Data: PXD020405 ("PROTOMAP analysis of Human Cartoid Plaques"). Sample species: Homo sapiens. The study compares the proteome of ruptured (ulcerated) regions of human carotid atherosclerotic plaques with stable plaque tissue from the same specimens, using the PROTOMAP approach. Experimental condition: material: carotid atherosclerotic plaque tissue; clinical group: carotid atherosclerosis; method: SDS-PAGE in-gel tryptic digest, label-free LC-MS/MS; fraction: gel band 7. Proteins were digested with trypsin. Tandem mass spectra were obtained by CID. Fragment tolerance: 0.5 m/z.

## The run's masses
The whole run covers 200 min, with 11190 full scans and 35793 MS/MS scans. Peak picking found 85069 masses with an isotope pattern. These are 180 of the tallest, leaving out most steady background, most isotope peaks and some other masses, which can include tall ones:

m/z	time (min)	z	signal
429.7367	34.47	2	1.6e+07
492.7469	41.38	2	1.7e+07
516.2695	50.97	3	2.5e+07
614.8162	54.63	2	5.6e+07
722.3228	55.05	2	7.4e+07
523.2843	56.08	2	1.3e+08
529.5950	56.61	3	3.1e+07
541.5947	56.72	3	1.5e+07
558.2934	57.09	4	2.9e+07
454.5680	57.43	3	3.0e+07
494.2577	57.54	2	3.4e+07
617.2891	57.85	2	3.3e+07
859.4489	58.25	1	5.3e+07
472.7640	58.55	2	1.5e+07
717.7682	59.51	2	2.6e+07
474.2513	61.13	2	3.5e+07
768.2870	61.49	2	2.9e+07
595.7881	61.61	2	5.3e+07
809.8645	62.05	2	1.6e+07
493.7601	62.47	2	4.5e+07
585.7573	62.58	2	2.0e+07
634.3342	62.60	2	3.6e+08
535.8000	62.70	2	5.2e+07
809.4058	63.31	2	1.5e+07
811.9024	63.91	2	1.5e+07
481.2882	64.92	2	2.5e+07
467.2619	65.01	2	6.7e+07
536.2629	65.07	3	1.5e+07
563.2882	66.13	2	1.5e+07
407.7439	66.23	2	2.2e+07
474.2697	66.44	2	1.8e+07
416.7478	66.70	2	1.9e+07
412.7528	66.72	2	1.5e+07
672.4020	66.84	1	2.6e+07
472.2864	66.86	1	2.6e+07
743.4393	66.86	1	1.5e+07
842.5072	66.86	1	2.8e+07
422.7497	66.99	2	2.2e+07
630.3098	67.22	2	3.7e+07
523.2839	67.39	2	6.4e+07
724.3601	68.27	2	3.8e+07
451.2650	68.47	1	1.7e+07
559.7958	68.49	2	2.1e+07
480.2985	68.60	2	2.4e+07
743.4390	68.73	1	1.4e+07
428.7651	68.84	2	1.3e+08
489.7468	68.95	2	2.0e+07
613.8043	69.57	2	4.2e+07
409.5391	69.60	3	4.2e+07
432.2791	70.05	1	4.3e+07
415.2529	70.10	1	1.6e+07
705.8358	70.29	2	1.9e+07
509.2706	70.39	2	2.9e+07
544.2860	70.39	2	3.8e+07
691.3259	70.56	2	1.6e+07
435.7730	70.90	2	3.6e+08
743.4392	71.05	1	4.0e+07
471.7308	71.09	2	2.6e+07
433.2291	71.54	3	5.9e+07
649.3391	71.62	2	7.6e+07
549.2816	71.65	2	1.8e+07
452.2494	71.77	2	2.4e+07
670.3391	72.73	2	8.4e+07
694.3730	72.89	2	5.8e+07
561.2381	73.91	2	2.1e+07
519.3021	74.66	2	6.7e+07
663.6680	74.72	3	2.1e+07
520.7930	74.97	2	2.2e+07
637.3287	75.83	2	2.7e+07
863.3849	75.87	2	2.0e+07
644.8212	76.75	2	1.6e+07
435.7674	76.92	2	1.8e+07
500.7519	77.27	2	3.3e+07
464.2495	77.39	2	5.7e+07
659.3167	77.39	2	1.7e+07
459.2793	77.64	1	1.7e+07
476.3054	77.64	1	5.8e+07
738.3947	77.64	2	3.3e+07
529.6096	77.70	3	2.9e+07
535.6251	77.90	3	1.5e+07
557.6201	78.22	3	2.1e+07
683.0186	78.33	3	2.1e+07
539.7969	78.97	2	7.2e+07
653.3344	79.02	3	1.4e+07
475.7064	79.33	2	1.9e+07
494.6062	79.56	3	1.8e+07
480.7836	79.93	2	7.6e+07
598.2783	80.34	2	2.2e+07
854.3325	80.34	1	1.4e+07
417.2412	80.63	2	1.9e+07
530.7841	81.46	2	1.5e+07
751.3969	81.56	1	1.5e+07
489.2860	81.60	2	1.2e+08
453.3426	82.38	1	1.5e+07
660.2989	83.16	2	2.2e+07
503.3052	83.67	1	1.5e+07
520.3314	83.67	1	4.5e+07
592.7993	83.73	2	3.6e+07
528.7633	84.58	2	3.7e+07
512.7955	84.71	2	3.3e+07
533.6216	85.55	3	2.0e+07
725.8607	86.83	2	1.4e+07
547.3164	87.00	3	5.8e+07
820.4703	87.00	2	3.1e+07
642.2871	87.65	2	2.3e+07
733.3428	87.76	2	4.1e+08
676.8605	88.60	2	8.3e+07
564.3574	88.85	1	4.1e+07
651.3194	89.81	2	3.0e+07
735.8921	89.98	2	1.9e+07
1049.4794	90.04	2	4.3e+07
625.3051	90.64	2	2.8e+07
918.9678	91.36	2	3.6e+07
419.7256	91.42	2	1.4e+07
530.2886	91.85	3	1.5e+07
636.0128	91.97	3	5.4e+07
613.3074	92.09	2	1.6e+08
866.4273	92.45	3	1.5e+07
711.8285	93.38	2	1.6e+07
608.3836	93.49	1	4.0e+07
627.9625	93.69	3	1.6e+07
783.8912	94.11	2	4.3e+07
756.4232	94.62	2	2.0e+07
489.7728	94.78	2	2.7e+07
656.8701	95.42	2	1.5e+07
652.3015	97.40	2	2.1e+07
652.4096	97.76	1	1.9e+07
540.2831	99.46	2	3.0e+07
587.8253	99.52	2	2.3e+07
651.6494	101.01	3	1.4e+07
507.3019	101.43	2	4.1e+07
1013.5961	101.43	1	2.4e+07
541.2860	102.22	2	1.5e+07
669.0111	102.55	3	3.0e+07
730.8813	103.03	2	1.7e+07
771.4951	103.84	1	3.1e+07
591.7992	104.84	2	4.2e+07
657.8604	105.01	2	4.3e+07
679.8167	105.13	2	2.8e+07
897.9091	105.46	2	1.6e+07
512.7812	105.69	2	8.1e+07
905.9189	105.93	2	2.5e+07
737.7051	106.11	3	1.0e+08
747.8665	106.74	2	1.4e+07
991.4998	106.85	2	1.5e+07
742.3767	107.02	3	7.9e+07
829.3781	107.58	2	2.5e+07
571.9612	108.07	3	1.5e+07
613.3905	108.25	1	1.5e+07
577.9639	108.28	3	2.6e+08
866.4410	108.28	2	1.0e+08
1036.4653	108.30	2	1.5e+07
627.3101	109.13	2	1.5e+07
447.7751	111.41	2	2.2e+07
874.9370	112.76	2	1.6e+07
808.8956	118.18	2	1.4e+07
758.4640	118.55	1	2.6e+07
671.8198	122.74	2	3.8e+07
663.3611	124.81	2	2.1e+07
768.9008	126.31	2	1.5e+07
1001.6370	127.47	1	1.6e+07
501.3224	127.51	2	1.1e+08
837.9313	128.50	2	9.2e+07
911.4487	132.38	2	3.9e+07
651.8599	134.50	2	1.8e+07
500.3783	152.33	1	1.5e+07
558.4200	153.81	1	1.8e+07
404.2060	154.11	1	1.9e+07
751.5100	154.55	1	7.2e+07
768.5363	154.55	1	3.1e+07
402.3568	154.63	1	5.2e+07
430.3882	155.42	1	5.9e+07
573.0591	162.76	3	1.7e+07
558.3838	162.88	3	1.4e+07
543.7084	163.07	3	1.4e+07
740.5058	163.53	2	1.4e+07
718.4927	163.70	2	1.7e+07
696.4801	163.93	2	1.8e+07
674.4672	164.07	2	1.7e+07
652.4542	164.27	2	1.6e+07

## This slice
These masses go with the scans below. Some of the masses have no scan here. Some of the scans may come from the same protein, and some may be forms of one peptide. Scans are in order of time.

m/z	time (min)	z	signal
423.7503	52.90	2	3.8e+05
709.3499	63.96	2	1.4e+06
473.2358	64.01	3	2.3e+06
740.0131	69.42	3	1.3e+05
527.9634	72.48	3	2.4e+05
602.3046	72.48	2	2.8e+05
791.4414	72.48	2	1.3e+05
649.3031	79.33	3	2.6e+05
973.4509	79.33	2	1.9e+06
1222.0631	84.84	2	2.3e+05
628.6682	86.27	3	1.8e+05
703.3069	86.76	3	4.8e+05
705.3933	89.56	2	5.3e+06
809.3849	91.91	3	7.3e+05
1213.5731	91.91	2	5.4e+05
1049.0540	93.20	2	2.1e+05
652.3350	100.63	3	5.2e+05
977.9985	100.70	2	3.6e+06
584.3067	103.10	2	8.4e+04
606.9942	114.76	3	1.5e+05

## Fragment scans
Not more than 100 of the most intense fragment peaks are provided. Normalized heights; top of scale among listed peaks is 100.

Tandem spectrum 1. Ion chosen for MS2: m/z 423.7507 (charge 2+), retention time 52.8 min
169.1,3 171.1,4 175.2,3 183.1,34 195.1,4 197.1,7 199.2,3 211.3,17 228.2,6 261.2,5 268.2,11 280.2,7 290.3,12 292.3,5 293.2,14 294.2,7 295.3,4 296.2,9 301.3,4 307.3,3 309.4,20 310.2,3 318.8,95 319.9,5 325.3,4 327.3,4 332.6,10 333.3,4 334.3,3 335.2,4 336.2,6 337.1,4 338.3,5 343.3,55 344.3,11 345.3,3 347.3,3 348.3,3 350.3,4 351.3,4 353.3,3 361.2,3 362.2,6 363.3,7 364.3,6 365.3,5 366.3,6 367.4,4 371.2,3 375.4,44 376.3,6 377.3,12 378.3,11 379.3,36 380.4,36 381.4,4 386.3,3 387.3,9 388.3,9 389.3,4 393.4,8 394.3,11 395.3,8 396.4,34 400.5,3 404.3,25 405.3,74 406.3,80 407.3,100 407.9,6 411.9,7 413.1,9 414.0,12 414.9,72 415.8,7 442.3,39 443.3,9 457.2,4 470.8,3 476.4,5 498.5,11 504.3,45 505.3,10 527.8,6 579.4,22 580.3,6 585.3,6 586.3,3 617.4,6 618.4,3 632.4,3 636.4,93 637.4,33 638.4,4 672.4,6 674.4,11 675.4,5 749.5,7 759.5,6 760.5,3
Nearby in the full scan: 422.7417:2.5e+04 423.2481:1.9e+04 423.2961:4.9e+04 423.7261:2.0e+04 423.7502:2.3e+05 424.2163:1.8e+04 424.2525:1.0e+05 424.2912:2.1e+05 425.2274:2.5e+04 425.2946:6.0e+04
What it could be:
1. PLGHVPAR - 99%
Protein: Lipoma-preferred partner (LPP, Q93052)
Matched peaks:
- y1, 175.2
- a2, 183.1
- b2, 211.3
- y2-H2O, 228.2
- b3, 268.2
- y5(2+), 290.3
- y6(2+), 318.8
- y3-H2O, 325.3
- y3, 343.3
- y7(2+), 375.4
- a4, 377.3
- b4-H2O, 387.3
- b4, 405.3
- parent-H2O(2+), 414.9
- y4, 442.3
- y4 13C, 443.3
- b5, 504.3
- b5 13C, 505.3
- y5, 579.4
- y5 13C, 580.3
- y6, 636.4
- y6 13C, 637.4
- b7, 672.4
- y7, 749.5

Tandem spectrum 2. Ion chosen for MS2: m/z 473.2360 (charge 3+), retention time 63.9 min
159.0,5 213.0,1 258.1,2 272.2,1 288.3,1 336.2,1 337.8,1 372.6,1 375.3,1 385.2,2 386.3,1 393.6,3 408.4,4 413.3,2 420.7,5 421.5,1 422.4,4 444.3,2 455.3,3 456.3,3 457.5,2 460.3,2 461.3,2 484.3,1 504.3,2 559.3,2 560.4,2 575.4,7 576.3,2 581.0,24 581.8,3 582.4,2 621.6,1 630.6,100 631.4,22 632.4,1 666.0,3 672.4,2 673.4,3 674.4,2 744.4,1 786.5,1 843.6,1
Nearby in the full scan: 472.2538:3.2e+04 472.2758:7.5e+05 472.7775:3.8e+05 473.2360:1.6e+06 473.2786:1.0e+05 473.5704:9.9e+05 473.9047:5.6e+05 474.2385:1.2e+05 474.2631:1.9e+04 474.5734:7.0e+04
What it could be:
1. SAVGHEYVAEVEK - 99%
Protein: Hematopoietic lineage cell-specific protein (HCLS1, P14317)
Matched peaks:
- b2, 159.0
- y11(3+), 420.7
- b8(2+), 422.4
- y12(3+), 444.3
- y5, 575.4
- y5 13C, 576.3
- y10(2+), 581.0
- y11(2+), 630.6
- y12(2+), 666.0

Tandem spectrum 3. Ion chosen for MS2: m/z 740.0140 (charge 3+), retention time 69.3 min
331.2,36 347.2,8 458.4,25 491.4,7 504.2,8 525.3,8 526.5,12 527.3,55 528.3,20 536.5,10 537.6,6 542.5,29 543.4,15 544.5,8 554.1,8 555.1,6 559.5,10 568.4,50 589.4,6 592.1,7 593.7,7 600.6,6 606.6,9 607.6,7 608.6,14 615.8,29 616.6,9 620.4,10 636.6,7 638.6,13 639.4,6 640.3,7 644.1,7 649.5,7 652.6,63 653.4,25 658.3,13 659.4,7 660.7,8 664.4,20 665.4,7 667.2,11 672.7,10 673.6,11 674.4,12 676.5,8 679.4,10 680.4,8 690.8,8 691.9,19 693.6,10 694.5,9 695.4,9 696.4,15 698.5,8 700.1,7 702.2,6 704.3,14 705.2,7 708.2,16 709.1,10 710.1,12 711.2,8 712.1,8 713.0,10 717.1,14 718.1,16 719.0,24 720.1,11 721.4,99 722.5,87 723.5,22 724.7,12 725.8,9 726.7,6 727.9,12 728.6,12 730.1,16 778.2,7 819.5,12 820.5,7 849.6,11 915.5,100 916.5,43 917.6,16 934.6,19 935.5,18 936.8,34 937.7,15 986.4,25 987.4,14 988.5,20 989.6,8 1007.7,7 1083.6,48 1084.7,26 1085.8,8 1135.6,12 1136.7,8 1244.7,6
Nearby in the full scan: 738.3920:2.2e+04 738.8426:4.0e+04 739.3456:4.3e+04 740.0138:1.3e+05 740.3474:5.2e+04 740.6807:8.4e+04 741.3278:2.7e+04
What it could be:
1. C[Carbamidomethyl]SVC[Propionamide]KEPIM[Oxidation]PAPGQEETVR - 70%
Protein: Lipoma-preferred partner (LPP, Q93052), if the peptide is right
Matched peaks:
- b3, 347.2
- y8(2+), 458.4
- y4, 504.2
- y10(2+), 542.5
- b9(2+), 568.4
- y11(2+), 615.8
- b5, 649.5
- b11(2+), 652.6
- y12(2+), 672.7
- b6, 778.2
- y8, 915.5
- y8 13C, 916.5
- y16(2+), 936.8
- y9 or y17(2+), 986.4
- b8, 988.5
- b8 13C, 989.6
- y10, 1083.6
- y10 13C, 1084.7
- b9, 1135.6
- b9 13C, 1136.7

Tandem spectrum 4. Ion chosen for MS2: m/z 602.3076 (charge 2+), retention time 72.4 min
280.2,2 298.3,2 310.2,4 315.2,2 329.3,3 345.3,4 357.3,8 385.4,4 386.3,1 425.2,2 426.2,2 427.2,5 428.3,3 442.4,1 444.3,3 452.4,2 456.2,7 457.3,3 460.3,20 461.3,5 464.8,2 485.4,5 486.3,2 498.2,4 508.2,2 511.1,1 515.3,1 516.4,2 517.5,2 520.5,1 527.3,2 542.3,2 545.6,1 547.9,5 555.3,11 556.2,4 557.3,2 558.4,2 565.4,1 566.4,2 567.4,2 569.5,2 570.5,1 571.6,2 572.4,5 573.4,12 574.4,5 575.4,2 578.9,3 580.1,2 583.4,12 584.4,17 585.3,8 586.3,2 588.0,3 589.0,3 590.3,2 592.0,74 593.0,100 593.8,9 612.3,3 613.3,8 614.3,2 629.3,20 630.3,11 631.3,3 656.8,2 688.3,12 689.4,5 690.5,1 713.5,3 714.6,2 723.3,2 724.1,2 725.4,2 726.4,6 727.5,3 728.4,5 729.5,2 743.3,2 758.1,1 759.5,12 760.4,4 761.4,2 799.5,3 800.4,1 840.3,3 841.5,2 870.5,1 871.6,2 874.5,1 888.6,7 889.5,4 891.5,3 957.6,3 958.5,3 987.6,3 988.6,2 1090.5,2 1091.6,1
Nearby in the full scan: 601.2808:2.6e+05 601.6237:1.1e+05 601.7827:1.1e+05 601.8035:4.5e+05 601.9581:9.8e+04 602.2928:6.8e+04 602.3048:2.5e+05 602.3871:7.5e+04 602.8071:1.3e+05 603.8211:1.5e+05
What it could be:
1. ADKSAVGFDYK selected as M+3 - 90%
Protein: Hematopoietic lineage cell-specific protein (HCLS1, P14317)
Matched peaks:
- b3-NH3, 298.3
- y2, 310.2
- y3, 425.2
- b5-NH3, 456.2
- b5-NH3 13C, 457.3
- b6-NH3 or y4-NH3, 555.3
- parent-H2O(2+), 592.0
- y5 or b7, 629.3
- y6, 728.4
- y6 13C, 729.5
- b8-NH3, 759.5
- b8-NH3 13C, 760.4
- y7, 799.5
- y7 13C, 800.4
- b9, 891.5

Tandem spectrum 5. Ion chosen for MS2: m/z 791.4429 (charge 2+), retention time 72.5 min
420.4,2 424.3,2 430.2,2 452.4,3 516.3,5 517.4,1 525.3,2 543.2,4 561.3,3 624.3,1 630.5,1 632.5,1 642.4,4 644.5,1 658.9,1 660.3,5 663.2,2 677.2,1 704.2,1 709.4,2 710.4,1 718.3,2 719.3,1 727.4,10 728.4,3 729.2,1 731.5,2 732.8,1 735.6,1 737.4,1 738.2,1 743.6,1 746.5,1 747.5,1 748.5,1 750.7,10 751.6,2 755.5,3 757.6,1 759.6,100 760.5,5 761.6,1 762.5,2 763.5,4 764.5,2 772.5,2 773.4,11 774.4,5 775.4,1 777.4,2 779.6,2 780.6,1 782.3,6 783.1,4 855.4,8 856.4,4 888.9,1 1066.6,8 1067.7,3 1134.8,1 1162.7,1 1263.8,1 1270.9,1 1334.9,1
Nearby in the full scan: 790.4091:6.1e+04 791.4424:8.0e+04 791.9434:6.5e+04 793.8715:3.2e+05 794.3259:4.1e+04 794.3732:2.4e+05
What it could be:
1. RM[Oxidation]VIPNQPPLTATK - 99%
Protein: Lipoma-preferred partner (LPP, Q93052)
Matched peaks:
- b6 or y7, 727.4
- b7 or y8, 855.4
- y10, 1066.6
- y10 13C, 1067.7

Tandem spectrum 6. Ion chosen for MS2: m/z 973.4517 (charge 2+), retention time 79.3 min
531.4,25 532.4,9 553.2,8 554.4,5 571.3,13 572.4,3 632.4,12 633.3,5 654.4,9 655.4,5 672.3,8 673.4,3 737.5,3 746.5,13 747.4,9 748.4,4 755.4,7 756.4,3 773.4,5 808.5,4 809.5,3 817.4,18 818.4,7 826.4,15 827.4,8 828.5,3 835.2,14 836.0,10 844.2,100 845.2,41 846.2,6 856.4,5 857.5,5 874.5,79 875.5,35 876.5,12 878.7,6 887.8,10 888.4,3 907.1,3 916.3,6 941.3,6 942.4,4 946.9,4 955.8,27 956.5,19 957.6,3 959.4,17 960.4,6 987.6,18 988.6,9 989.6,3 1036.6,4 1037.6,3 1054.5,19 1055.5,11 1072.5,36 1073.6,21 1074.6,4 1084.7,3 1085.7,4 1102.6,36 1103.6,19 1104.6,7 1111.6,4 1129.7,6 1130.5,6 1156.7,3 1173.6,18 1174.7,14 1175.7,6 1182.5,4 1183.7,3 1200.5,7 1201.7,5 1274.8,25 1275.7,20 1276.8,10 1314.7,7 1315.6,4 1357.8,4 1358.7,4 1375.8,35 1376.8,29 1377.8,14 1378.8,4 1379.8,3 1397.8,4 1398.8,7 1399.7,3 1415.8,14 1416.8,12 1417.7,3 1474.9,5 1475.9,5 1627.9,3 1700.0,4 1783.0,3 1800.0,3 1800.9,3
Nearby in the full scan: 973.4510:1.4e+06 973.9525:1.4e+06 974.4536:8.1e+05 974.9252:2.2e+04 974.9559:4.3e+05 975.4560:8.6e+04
What it could be:
1. DGSPDVTTADIGANTPDATK - 99%
Protein: N-acetylmuramoyl-L-alanine amidase (PGLYRP2, Q96PD5)
Matched peaks:
- y5, 531.4
- y5 13C, 532.4
- b6-H2O, 553.2
- b6, 571.3
- b6 13C, 572.4
- y6, 632.4
- y6 13C, 633.3
- b7-H2O, 654.4
- b7-H2O 13C, 655.4
- b7, 672.3
- b7 13C, 673.4
- y7, 746.5
- b8-H2O, 755.4
- b8-H2O 13C, 756.4
- b8, 773.4
- y8, 817.4
- y8 13C, 818.4
- b9-H2O, 826.4
- b9-H2O 13C, 827.4
- y17(2+) or b9, 844.2
- y9-H2O, 856.4
- y9, 874.5
- y9 13C, 875.5
- y18(2+), 887.8
- b10, 959.4
- b10 13C, 960.4
- y10, 987.6
- y10 13C, 988.6
- b11-H2O, 1054.5
- b11-H2O 13C, 1055.5
- b11, 1072.5
- b11 13C, 1073.6
- y11, 1102.6
- y11 13C, 1103.6
- b12-H2O, 1111.6
- y12-NH3, 1156.7
- y12, 1173.6
- y12 13C, 1174.7
- b13-H2O, 1182.5
- b13-H2O 13C, 1183.7
- b13, 1200.5
- y13, 1274.8
- y13 13C, 1275.7
- b14, 1314.7
- b14 13C, 1315.6
- y14-NH3, 1358.7
- y14, 1375.8
- y14 13C, 1376.8
- b15-H2O, 1397.8
- y15, 1474.9
- y15 13C, 1475.9
- b19, 1800.0
- b19 13C, 1800.9

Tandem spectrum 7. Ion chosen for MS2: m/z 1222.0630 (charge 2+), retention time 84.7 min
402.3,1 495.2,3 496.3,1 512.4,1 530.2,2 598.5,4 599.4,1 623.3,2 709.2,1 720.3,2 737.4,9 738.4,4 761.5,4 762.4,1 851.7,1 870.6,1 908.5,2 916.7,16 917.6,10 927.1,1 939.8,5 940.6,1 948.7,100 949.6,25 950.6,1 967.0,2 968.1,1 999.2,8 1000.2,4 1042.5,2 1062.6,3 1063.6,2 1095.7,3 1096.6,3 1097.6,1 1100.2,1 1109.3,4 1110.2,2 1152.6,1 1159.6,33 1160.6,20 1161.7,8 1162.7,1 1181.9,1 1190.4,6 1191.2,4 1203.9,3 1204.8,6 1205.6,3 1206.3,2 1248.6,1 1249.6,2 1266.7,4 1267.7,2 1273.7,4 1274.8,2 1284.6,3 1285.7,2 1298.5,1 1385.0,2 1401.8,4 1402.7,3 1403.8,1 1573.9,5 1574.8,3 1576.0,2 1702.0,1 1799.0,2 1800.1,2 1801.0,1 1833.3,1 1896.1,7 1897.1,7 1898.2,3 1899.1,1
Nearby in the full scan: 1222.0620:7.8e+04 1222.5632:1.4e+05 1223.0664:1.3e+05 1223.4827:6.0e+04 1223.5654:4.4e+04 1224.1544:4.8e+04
What it could be:
1. EPGYTPPGAGN[Deamidated]QNPPGM[Oxidation]YPVTGPK - 80%
2. EPGYTPPGAGNQN[Deamidated]PPGM[Oxidation]YPVTGPK - 10%
Protein: Lipoma-preferred partner (LPP, Q93052)
Matched peaks (first sequence):
- y6, 598.5
- y6 13C, 599.4
- y7, 761.5
- y7 13C, 762.4
- y19(2+), 948.7
- y20(2+), 999.2
- b11, 1042.5
- y10, 1062.6
- y10 13C, 1063.6
- y22(2+), 1109.3
- b12-H2O, 1152.6
- y11, 1159.6
- y11 13C, 1160.6
- b13-H2O, 1266.7
- y12, 1273.7
- y12 13C, 1274.8
- b13, 1284.6
- b13 13C, 1285.7
- y13, 1401.8
- y13 13C, 1402.7
- y15, 1573.9
- y15 13C, 1574.8
- y18, 1799.0
- y18 13C, 1800.1
- y19, 1896.1
- y19 13C, 1897.1

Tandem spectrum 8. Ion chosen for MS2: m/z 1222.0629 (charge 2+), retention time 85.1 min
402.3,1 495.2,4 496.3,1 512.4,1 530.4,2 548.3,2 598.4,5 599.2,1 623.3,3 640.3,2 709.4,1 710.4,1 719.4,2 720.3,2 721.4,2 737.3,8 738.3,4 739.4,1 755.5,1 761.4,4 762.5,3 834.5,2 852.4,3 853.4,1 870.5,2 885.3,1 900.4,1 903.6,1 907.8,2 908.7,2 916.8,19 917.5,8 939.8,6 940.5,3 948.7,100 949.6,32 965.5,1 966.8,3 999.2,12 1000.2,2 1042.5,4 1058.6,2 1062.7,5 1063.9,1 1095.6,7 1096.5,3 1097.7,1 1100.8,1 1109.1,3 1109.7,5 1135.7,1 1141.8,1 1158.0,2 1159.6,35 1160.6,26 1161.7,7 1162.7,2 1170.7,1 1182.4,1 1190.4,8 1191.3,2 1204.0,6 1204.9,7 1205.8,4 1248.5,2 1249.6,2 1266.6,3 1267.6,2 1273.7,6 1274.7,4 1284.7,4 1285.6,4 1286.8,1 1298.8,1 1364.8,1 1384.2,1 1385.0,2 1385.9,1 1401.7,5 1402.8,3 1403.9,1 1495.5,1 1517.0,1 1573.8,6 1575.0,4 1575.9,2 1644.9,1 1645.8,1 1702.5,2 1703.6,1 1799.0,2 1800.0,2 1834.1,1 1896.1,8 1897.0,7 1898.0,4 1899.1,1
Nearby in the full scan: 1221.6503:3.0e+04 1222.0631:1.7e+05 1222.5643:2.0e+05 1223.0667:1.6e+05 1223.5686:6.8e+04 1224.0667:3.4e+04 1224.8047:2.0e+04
What it could be:
1. EPGYTPPGAGN[Deamidated]QNPPGM[Oxidation]YPVTGPK - 95%
Protein: Lipoma-preferred partner (LPP, Q93052)
Matched peaks:
- b5-H2O, 530.4
- y6, 598.4
- y6 13C, 599.2
- y7, 761.4
- y7 13C, 762.5
- b9-H2O, 852.4
- b9-H2O 13C, 853.4
- y19(2+), 948.7
- y20(2+), 999.2
- b11, 1042.5
- y10, 1062.7
- y10 13C, 1063.9
- y22(2+), 1109.1
- y11, 1159.6
- y11 13C, 1160.6
- b13-H2O, 1266.6
- y12, 1273.7
- y12 13C, 1274.7
- b13, 1284.7
- b13 13C, 1285.6
- y13, 1401.7
- y13 13C, 1402.8
- y15, 1573.8
- y15 13C, 1575.0
- y19, 1896.1
- y19 13C, 1897.0

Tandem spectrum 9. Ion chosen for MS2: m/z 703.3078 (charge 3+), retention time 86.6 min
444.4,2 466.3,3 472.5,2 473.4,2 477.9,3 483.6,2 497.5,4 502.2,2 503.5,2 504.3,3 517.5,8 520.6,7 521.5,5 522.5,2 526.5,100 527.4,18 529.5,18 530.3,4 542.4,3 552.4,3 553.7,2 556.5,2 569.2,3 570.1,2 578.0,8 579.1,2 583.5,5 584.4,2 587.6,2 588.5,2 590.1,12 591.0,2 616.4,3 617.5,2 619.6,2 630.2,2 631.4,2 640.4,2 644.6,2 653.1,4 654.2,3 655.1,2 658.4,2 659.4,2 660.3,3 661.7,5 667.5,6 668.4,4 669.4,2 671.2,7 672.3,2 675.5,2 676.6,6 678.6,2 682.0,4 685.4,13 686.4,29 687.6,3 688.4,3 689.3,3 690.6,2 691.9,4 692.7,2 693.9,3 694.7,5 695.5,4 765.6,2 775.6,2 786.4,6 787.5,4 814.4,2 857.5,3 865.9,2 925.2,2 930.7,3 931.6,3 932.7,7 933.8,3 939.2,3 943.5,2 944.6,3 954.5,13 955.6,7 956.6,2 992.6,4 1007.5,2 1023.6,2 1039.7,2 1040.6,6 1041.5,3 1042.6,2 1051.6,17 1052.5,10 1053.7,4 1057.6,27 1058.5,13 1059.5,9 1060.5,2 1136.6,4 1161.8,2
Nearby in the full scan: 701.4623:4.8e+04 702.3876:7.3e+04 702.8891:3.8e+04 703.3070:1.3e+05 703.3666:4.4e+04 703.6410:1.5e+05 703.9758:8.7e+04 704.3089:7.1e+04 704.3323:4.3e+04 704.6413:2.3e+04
What it could be:
1. KM[Oxidation]LYDM[Oxidation]ENPPADEYFGR - 99%
Protein: Lipoma-preferred partner (LPP, Q93052)
Matched peaks:
- y9-H2O(2+), 517.5
- y9(2+), 526.5
- b8(2+), 529.5
- y4, 542.4
- b4, 552.4
- b5, 667.5
- y6, 786.4
- y7, 857.5
- b7, 943.5
- y8, 954.5
- y8 13C, 955.6
- y9, 1051.6
- y9 13C, 1052.5
- b8, 1057.6
- b8 13C, 1058.5

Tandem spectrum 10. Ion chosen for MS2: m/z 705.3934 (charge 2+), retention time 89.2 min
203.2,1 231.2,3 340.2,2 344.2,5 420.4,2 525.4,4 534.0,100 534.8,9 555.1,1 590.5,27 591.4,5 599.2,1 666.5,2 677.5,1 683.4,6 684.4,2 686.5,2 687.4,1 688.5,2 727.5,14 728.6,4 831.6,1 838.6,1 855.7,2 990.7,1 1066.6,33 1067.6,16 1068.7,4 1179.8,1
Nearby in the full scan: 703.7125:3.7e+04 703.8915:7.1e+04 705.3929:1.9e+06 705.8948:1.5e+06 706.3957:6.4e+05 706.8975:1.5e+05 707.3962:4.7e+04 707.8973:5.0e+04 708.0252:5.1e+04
What it could be:
1. MVIPNQPPLTATK - 90%
Protein: Lipoma-preferred partner (LPP, Q93052)
Matched peaks:
- a2, 203.2
- b3, 344.2
- y10(2+), 534.0
- y11(2+), 590.5
- b6, 683.4
- b6 13C, 684.4
- y7, 727.5
- y7 13C, 728.6
- y8, 855.7
- y10, 1066.6
- y10 13C, 1067.6

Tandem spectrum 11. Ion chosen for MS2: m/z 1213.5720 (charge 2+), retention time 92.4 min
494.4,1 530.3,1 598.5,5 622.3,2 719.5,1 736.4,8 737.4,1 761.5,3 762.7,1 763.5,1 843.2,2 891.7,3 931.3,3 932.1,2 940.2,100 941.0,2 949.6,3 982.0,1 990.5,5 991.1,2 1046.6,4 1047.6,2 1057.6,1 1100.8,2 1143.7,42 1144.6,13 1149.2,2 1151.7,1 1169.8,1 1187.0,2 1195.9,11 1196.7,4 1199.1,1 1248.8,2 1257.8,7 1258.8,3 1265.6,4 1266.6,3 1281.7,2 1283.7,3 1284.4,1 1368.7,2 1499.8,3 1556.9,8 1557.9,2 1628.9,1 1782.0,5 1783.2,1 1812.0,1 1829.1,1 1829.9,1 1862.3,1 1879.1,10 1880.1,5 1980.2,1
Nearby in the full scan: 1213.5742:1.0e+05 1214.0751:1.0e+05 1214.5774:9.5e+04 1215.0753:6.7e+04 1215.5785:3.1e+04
Against scan 8, the neutral mass is about 16.98 Da lighter. Shared peaks include scan 8's y6 and y7. Moved by the same mass, divided by the ion's charge: scan 8's y15 to 1556.9, y19 to 1879.1, y19(2+) to 940.2, y20(2+) to 990.5.
What it could be:
1. EPGYTPPGAGNQNPPGMYPVTGPK - 99%
Protein: Lipoma-preferred partner (LPP, Q93052)
Matched peaks:
- b5-H2O, 530.3
- y6, 598.5
- y7, 761.5
- y18(2+), 891.7
- y19-H2O(2+), 931.3
- y19(2+), 940.2
- y9, 949.6
- y20(2+), 990.5
- y10, 1046.6
- y10 13C, 1047.6
- y11, 1143.7
- y11 13C, 1144.6
- y23(2+), 1149.2
- y12, 1257.8
- y12 13C, 1258.8
- b13-H2O, 1265.6
- b13, 1283.7
- y14, 1499.8
- y15, 1556.9
- y15 13C, 1557.9
- y18, 1782.0
- y18 13C, 1783.2
- y19, 1879.1
- y19 13C, 1880.1

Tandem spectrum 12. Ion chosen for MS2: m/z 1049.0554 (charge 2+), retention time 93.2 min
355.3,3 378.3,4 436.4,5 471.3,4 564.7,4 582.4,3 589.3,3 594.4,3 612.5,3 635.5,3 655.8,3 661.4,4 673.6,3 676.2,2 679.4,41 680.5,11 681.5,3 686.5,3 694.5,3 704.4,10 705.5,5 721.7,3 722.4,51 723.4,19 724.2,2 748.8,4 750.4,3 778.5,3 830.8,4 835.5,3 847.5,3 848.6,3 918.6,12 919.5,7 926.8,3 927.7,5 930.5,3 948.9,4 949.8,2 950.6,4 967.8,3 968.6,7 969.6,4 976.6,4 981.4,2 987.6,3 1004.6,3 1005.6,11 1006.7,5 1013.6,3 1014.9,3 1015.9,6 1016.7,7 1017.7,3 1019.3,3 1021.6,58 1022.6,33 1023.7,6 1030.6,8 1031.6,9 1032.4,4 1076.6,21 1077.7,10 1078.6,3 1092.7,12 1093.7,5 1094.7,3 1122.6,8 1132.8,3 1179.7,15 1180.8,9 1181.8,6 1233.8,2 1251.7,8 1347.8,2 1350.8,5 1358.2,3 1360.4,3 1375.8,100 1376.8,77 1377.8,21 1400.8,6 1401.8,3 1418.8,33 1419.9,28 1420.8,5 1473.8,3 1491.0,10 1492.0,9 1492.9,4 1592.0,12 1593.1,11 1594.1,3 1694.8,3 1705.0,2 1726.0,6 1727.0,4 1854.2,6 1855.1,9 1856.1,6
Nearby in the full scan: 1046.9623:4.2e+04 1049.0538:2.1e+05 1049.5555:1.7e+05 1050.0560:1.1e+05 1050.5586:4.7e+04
What it could be:
1. KTYITDPVSAPC[Propionamide]APPLQPK - 70%
Protein: Lipoma-preferred partner (LPP, Q93052), if the peptide is right
Matched peaks:
- y3-NH3, 355.3
- y5, 582.4
- b5-H2O, 589.3
- y6-H2O, 661.4
- y6, 679.4
- y6 13C, 680.5
- a6, 694.5
- b6-H2O, 704.4
- b6, 722.4
- b6 13C, 723.4
- y7, 750.4
- b8, 918.6
- b8 13C, 919.5
- b9-H2O, 987.6
- y9-NH3, 1004.6
- b9, 1005.6
- b9 13C, 1006.7
- y9, 1021.6
- y9 13C, 1022.6
- b10, 1076.6
- b10 13C, 1077.7
- y10, 1092.7
- y10 13C, 1093.7
- y11, 1179.7
- y11 13C, 1180.8
- b12, 1347.8
- y13, 1375.8
- y13 13C, 1376.8
- b13-H2O, 1400.8
- b13, 1418.8
- b13 13C, 1419.9
- y14-NH3, 1473.8
- y15, 1592.0
- y15 13C, 1593.1
- y16, 1705.0
- b16, 1726.0
- b16 13C, 1727.0

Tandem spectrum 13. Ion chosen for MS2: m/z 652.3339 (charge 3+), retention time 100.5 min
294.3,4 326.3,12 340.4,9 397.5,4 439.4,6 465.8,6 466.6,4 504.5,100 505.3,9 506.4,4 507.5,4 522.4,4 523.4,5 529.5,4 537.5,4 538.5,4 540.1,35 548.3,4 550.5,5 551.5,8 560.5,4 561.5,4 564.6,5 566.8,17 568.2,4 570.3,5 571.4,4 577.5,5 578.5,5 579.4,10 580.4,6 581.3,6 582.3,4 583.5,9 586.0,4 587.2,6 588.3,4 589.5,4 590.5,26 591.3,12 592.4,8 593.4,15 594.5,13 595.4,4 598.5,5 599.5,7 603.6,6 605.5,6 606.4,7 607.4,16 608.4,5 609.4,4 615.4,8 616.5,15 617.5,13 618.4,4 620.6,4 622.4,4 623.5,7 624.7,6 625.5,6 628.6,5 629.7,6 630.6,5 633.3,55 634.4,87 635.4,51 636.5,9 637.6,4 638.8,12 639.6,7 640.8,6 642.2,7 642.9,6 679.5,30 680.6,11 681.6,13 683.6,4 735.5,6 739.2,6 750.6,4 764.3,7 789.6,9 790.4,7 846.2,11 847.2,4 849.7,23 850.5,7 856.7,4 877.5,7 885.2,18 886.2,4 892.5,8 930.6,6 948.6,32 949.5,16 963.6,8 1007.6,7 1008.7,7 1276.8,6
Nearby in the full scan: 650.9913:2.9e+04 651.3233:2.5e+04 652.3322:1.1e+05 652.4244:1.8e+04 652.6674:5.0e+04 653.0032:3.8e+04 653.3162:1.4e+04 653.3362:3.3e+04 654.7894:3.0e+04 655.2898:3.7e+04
What it could be:
1. TYITDPVSAPC[Carbamidomethyl]APPLQPK - 99%
Protein: Lipoma-preferred partner (LPP, Q93052)
Matched peaks:
- y6(2+), 340.4
- y9(2+), 504.5
- y10(2+), 540.1
- y11(2+), 583.5
- y12(2+), 633.3
- b12(2+), 638.8
- y6, 679.5
- y6 13C, 680.6
- y13(2+), 681.6
- y7, 750.6
- y15(2+), 789.6
- y16(2+), 846.2
- b8, 877.5
- y8-H2O, 892.5
- b9, 948.6
- b9 13C, 949.5
- y9, 1007.6
- b12, 1276.8

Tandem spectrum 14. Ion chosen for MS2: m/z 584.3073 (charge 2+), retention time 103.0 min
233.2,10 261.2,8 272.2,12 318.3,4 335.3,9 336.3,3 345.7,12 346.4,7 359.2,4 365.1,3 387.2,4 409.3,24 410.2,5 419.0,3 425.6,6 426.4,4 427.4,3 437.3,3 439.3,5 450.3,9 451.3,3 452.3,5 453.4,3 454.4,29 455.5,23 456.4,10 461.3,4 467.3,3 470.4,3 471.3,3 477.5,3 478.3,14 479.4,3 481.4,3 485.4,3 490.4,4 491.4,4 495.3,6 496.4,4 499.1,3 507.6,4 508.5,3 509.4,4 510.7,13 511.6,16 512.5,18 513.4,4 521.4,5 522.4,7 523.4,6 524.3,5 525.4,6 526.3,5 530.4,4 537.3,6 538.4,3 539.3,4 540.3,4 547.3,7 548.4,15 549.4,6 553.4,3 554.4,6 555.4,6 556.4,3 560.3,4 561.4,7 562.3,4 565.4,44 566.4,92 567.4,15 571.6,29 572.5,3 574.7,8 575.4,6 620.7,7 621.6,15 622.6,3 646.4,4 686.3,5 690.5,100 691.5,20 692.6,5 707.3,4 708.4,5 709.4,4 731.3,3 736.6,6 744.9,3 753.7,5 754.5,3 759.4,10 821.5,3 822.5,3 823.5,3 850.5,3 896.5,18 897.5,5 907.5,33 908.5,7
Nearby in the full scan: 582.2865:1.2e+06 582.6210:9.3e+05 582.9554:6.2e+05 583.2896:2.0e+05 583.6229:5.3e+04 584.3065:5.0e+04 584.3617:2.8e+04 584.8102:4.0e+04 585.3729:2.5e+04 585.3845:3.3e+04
What it could be:
1. FLGC[Carbamidomethyl]PAIHPR - 99%
Protein: N-acetylmuramoyl-L-alanine amidase (PGLYRP2, Q96PD5)
Matched peaks:
- a2, 233.2
- b2, 261.2
- y2, 272.2
- b3, 318.3
- y6(2+), 345.7
- y3, 409.3
- y3 13C, 410.2
- a4, 450.3
- y8(2+), 454.4
- b4, 478.3
- b4 13C, 479.4
- y9(2+), 510.7
- y4, 522.4
- b6, 646.4
- y6, 690.5
- y6 13C, 691.5
- b7, 759.4
- y7, 850.5
- b8, 896.5
- b8 13C, 897.5
- y8, 907.5
- y8 13C, 908.5

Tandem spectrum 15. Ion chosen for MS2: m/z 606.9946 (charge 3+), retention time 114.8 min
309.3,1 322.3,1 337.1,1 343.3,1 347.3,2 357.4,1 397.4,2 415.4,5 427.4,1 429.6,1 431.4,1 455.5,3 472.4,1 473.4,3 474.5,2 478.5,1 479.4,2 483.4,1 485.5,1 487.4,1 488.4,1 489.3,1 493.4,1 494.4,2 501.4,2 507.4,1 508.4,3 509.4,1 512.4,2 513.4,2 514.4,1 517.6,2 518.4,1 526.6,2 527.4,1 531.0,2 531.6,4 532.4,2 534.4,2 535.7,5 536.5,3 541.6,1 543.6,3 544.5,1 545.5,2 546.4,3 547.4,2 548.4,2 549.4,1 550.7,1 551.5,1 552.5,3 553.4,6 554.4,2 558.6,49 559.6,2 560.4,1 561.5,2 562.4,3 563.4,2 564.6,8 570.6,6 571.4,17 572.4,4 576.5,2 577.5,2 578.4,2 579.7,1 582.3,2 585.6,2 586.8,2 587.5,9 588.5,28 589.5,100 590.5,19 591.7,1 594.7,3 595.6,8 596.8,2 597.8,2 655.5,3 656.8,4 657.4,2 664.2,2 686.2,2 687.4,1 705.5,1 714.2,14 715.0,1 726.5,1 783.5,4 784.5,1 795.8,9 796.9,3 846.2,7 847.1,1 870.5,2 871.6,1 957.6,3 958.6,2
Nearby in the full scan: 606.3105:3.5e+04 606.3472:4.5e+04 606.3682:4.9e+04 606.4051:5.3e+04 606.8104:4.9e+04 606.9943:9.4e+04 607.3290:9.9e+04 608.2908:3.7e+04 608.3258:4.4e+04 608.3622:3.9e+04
What it could be: unidentified

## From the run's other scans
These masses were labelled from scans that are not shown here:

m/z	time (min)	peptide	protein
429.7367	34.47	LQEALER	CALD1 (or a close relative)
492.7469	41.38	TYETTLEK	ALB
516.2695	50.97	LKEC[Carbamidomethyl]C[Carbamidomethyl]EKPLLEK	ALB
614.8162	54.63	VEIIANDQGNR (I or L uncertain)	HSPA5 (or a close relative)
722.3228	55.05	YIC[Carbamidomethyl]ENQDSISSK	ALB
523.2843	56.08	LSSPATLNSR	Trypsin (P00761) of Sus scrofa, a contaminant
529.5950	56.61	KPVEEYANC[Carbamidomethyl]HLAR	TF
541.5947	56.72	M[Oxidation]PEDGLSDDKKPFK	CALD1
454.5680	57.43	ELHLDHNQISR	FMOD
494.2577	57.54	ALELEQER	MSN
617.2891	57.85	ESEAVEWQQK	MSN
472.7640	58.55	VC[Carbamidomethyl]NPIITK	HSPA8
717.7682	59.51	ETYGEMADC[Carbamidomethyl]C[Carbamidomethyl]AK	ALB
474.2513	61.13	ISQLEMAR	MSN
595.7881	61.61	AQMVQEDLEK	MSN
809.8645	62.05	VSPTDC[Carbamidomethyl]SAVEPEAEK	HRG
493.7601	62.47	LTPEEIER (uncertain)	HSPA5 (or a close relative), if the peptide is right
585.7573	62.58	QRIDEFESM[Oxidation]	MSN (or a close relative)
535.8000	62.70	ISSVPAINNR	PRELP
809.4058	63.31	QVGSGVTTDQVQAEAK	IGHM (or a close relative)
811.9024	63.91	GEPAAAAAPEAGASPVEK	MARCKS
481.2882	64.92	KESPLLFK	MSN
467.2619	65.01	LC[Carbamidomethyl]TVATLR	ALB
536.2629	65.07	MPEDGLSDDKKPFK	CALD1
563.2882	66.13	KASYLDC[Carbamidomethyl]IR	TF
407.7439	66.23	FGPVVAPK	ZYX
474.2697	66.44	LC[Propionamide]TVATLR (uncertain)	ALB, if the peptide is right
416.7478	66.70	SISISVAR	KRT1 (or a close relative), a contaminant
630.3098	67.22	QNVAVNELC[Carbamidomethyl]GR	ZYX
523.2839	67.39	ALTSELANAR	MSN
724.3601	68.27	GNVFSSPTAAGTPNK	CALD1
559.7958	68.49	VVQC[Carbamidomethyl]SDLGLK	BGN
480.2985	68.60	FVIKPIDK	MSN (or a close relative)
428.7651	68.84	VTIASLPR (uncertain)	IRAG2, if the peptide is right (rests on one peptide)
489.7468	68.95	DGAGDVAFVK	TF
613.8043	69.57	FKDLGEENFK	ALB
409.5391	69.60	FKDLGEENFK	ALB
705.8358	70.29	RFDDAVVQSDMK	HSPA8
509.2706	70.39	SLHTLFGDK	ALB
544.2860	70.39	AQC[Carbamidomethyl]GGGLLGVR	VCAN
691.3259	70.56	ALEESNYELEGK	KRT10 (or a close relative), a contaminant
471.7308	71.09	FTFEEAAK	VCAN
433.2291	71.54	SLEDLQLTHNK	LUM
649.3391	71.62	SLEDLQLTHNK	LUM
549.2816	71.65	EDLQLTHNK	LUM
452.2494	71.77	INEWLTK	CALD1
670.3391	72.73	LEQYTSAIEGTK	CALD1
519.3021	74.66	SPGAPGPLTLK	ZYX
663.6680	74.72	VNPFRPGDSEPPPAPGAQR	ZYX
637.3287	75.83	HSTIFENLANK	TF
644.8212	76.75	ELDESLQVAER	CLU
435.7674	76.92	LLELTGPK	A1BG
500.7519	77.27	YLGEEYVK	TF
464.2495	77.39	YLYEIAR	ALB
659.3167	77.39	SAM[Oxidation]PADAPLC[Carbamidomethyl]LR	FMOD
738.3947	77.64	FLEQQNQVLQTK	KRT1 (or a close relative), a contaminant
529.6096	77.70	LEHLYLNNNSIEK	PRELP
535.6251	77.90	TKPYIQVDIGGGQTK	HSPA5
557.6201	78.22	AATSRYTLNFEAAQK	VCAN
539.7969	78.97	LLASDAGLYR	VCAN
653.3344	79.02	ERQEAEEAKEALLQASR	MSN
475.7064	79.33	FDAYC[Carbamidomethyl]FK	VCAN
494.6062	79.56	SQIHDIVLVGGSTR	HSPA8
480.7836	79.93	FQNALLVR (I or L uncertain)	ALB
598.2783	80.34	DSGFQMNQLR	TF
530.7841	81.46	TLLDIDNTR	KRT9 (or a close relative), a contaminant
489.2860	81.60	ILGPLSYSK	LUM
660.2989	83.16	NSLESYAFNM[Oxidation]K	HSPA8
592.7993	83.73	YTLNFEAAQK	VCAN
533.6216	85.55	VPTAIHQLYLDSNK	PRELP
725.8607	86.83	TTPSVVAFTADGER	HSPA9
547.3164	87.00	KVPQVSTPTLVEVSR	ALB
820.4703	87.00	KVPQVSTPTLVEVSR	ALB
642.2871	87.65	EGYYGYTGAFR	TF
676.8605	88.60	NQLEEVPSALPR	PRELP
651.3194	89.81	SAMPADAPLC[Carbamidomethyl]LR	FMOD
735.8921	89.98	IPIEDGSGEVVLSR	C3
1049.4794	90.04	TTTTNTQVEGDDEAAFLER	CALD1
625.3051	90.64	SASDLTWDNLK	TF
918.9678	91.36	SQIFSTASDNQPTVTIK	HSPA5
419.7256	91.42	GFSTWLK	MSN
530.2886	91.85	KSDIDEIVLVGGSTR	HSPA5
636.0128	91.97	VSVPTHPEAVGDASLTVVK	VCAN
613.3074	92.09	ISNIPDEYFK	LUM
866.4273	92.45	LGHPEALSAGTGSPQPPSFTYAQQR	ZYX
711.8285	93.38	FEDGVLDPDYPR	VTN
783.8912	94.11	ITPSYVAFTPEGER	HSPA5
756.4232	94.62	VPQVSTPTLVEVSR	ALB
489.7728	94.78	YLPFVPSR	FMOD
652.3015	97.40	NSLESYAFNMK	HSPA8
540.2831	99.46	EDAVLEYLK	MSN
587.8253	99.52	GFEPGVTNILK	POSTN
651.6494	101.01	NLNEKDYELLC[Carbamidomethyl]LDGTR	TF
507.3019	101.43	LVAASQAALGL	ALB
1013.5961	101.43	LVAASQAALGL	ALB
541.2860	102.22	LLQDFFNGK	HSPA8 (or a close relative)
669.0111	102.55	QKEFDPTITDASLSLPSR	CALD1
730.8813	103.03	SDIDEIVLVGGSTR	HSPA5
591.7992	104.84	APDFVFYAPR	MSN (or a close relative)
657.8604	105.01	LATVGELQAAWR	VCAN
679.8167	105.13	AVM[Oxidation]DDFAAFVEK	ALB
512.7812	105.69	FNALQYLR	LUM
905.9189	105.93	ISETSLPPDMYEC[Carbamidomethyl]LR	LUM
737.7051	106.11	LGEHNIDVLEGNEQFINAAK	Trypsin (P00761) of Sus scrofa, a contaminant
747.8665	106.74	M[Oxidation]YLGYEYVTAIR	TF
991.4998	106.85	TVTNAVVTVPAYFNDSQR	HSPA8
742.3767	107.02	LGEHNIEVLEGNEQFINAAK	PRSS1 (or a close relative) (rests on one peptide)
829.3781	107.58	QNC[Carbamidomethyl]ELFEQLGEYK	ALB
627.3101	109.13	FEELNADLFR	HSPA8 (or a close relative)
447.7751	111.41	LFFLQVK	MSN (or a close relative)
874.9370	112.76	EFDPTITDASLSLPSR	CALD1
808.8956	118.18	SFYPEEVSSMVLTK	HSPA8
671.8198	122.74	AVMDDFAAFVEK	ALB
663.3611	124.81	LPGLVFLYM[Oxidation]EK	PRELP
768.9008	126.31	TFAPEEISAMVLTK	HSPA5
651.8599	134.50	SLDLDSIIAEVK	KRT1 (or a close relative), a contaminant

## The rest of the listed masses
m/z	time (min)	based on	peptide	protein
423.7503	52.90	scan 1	PLGHVPAR	LPP
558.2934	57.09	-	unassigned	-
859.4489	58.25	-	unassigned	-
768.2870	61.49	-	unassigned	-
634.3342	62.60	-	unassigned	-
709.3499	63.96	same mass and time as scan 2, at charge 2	SAVGHEYVAEVEK	HCLS1
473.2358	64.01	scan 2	SAVGHEYVAEVEK	HCLS1
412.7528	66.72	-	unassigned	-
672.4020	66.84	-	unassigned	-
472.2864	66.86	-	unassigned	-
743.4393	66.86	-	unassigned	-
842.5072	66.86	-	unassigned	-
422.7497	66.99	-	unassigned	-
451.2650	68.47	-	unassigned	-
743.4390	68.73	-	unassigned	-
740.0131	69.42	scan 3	C[Carbamidomethyl]SVC[Propionamide]KEPIM[Oxidation]PAPGQEETVR (uncertain)	LPP, if the peptide is right
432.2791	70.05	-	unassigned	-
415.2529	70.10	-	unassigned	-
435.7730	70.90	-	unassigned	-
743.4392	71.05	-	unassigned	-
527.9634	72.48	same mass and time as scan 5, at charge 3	RM[Oxidation]VIPNQPPLTATK	LPP
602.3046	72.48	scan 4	ADKSAVGFDYK selected as M+3	HCLS1
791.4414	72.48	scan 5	RM[Oxidation]VIPNQPPLTATK	LPP
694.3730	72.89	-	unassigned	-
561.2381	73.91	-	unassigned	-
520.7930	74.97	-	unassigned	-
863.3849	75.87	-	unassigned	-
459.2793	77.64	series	likely an ethoxylated polymer, in a series with steps of C2H4O	-
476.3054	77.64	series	likely an ethoxylated polymer, in a series with steps of C2H4O	-
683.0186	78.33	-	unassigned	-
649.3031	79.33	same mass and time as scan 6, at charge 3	DGSPDVTTADIGANTPDATK	PGLYRP2
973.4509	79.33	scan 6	DGSPDVTTADIGANTPDATK	PGLYRP2
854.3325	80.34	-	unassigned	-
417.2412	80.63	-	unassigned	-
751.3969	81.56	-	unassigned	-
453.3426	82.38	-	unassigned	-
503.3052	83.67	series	likely an ethoxylated polymer, in a series with steps of C2H4O	-
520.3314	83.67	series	likely an ethoxylated polymer, in a series with steps of C2H4O	-
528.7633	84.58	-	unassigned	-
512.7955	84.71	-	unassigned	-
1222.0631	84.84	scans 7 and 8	EPGYTPPGAGN[Deamidated]QNPPGM[Oxidation]YPVTGPK	LPP
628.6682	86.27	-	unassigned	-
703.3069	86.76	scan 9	KM[Oxidation]LYDM[Oxidation]ENPPADEYFGR	LPP
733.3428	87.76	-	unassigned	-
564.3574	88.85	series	likely an ethoxylated polymer, in a series with steps of C2H4O	-
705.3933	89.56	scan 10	MVIPNQPPLTATK	LPP
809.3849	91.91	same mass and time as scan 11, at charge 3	EPGYTPPGAGNQNPPGMYPVTGPK	LPP
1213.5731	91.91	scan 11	EPGYTPPGAGNQNPPGMYPVTGPK	LPP
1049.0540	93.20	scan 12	KTYITDPVSAPC[Propionamide]APPLQPK (uncertain)	LPP, if the peptide is right
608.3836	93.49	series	likely an ethoxylated polymer, in a series with steps of C2H4O	-
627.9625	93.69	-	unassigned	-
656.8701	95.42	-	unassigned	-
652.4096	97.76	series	likely an ethoxylated polymer, in a series with steps of C2H4O	-
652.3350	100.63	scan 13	TYITDPVSAPC[Carbamidomethyl]APPLQPK	LPP
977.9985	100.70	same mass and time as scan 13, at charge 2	TYITDPVSAPC[Carbamidomethyl]APPLQPK	LPP
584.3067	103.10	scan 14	FLGC[Carbamidomethyl]PAIHPR	PGLYRP2
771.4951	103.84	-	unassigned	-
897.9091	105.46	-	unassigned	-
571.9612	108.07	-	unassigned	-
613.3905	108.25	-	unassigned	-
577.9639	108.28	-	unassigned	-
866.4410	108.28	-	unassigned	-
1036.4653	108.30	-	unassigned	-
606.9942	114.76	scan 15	unassigned	-
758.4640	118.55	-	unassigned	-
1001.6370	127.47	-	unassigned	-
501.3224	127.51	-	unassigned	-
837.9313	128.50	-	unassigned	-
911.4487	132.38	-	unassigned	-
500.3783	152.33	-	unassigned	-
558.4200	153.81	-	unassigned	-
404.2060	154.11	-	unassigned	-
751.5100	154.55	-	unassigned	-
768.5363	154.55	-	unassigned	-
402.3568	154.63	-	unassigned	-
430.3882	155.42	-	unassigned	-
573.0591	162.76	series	likely an ethoxylated polymer, in a series with steps of C2H4O	-
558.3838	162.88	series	likely an ethoxylated polymer, in a series with steps of C2H4O	-
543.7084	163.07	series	likely an ethoxylated polymer, in a series with steps of C2H4O	-
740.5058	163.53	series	likely an ethoxylated polymer, in a series with steps of C2H4O	-
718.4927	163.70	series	likely an ethoxylated polymer, in a series with steps of C2H4O	-
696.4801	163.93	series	likely an ethoxylated polymer, in a series with steps of C2H4O	-
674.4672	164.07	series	likely an ethoxylated polymer, in a series with steps of C2H4O	-
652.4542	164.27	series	likely an ethoxylated polymer, in a series with steps of C2H4O	-

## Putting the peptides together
- Scans 1, 5, 7, 8, 9, 10, 11 and 13: 6 peptides of Lipoma-preferred partner (LPP, Q93052). These scans cover residues 15-22, 163-176, 329-352, 354-371 and 399-415 of its 612 residues. Scans 3 and 12 may belong here too.
- Scans 2 and 4: 2 peptides of Hematopoietic lineage cell-specific protein (HCLS1, P14317). These scans cover residues 97-109 and 131-141 of its 486 residues.
- Scans 6 and 14: 2 peptides of N-acetylmuramoyl-L-alanine amidase (PGLYRP2, Q96PD5). These scans cover residues 175-194 and 376-385 of its 576 residues.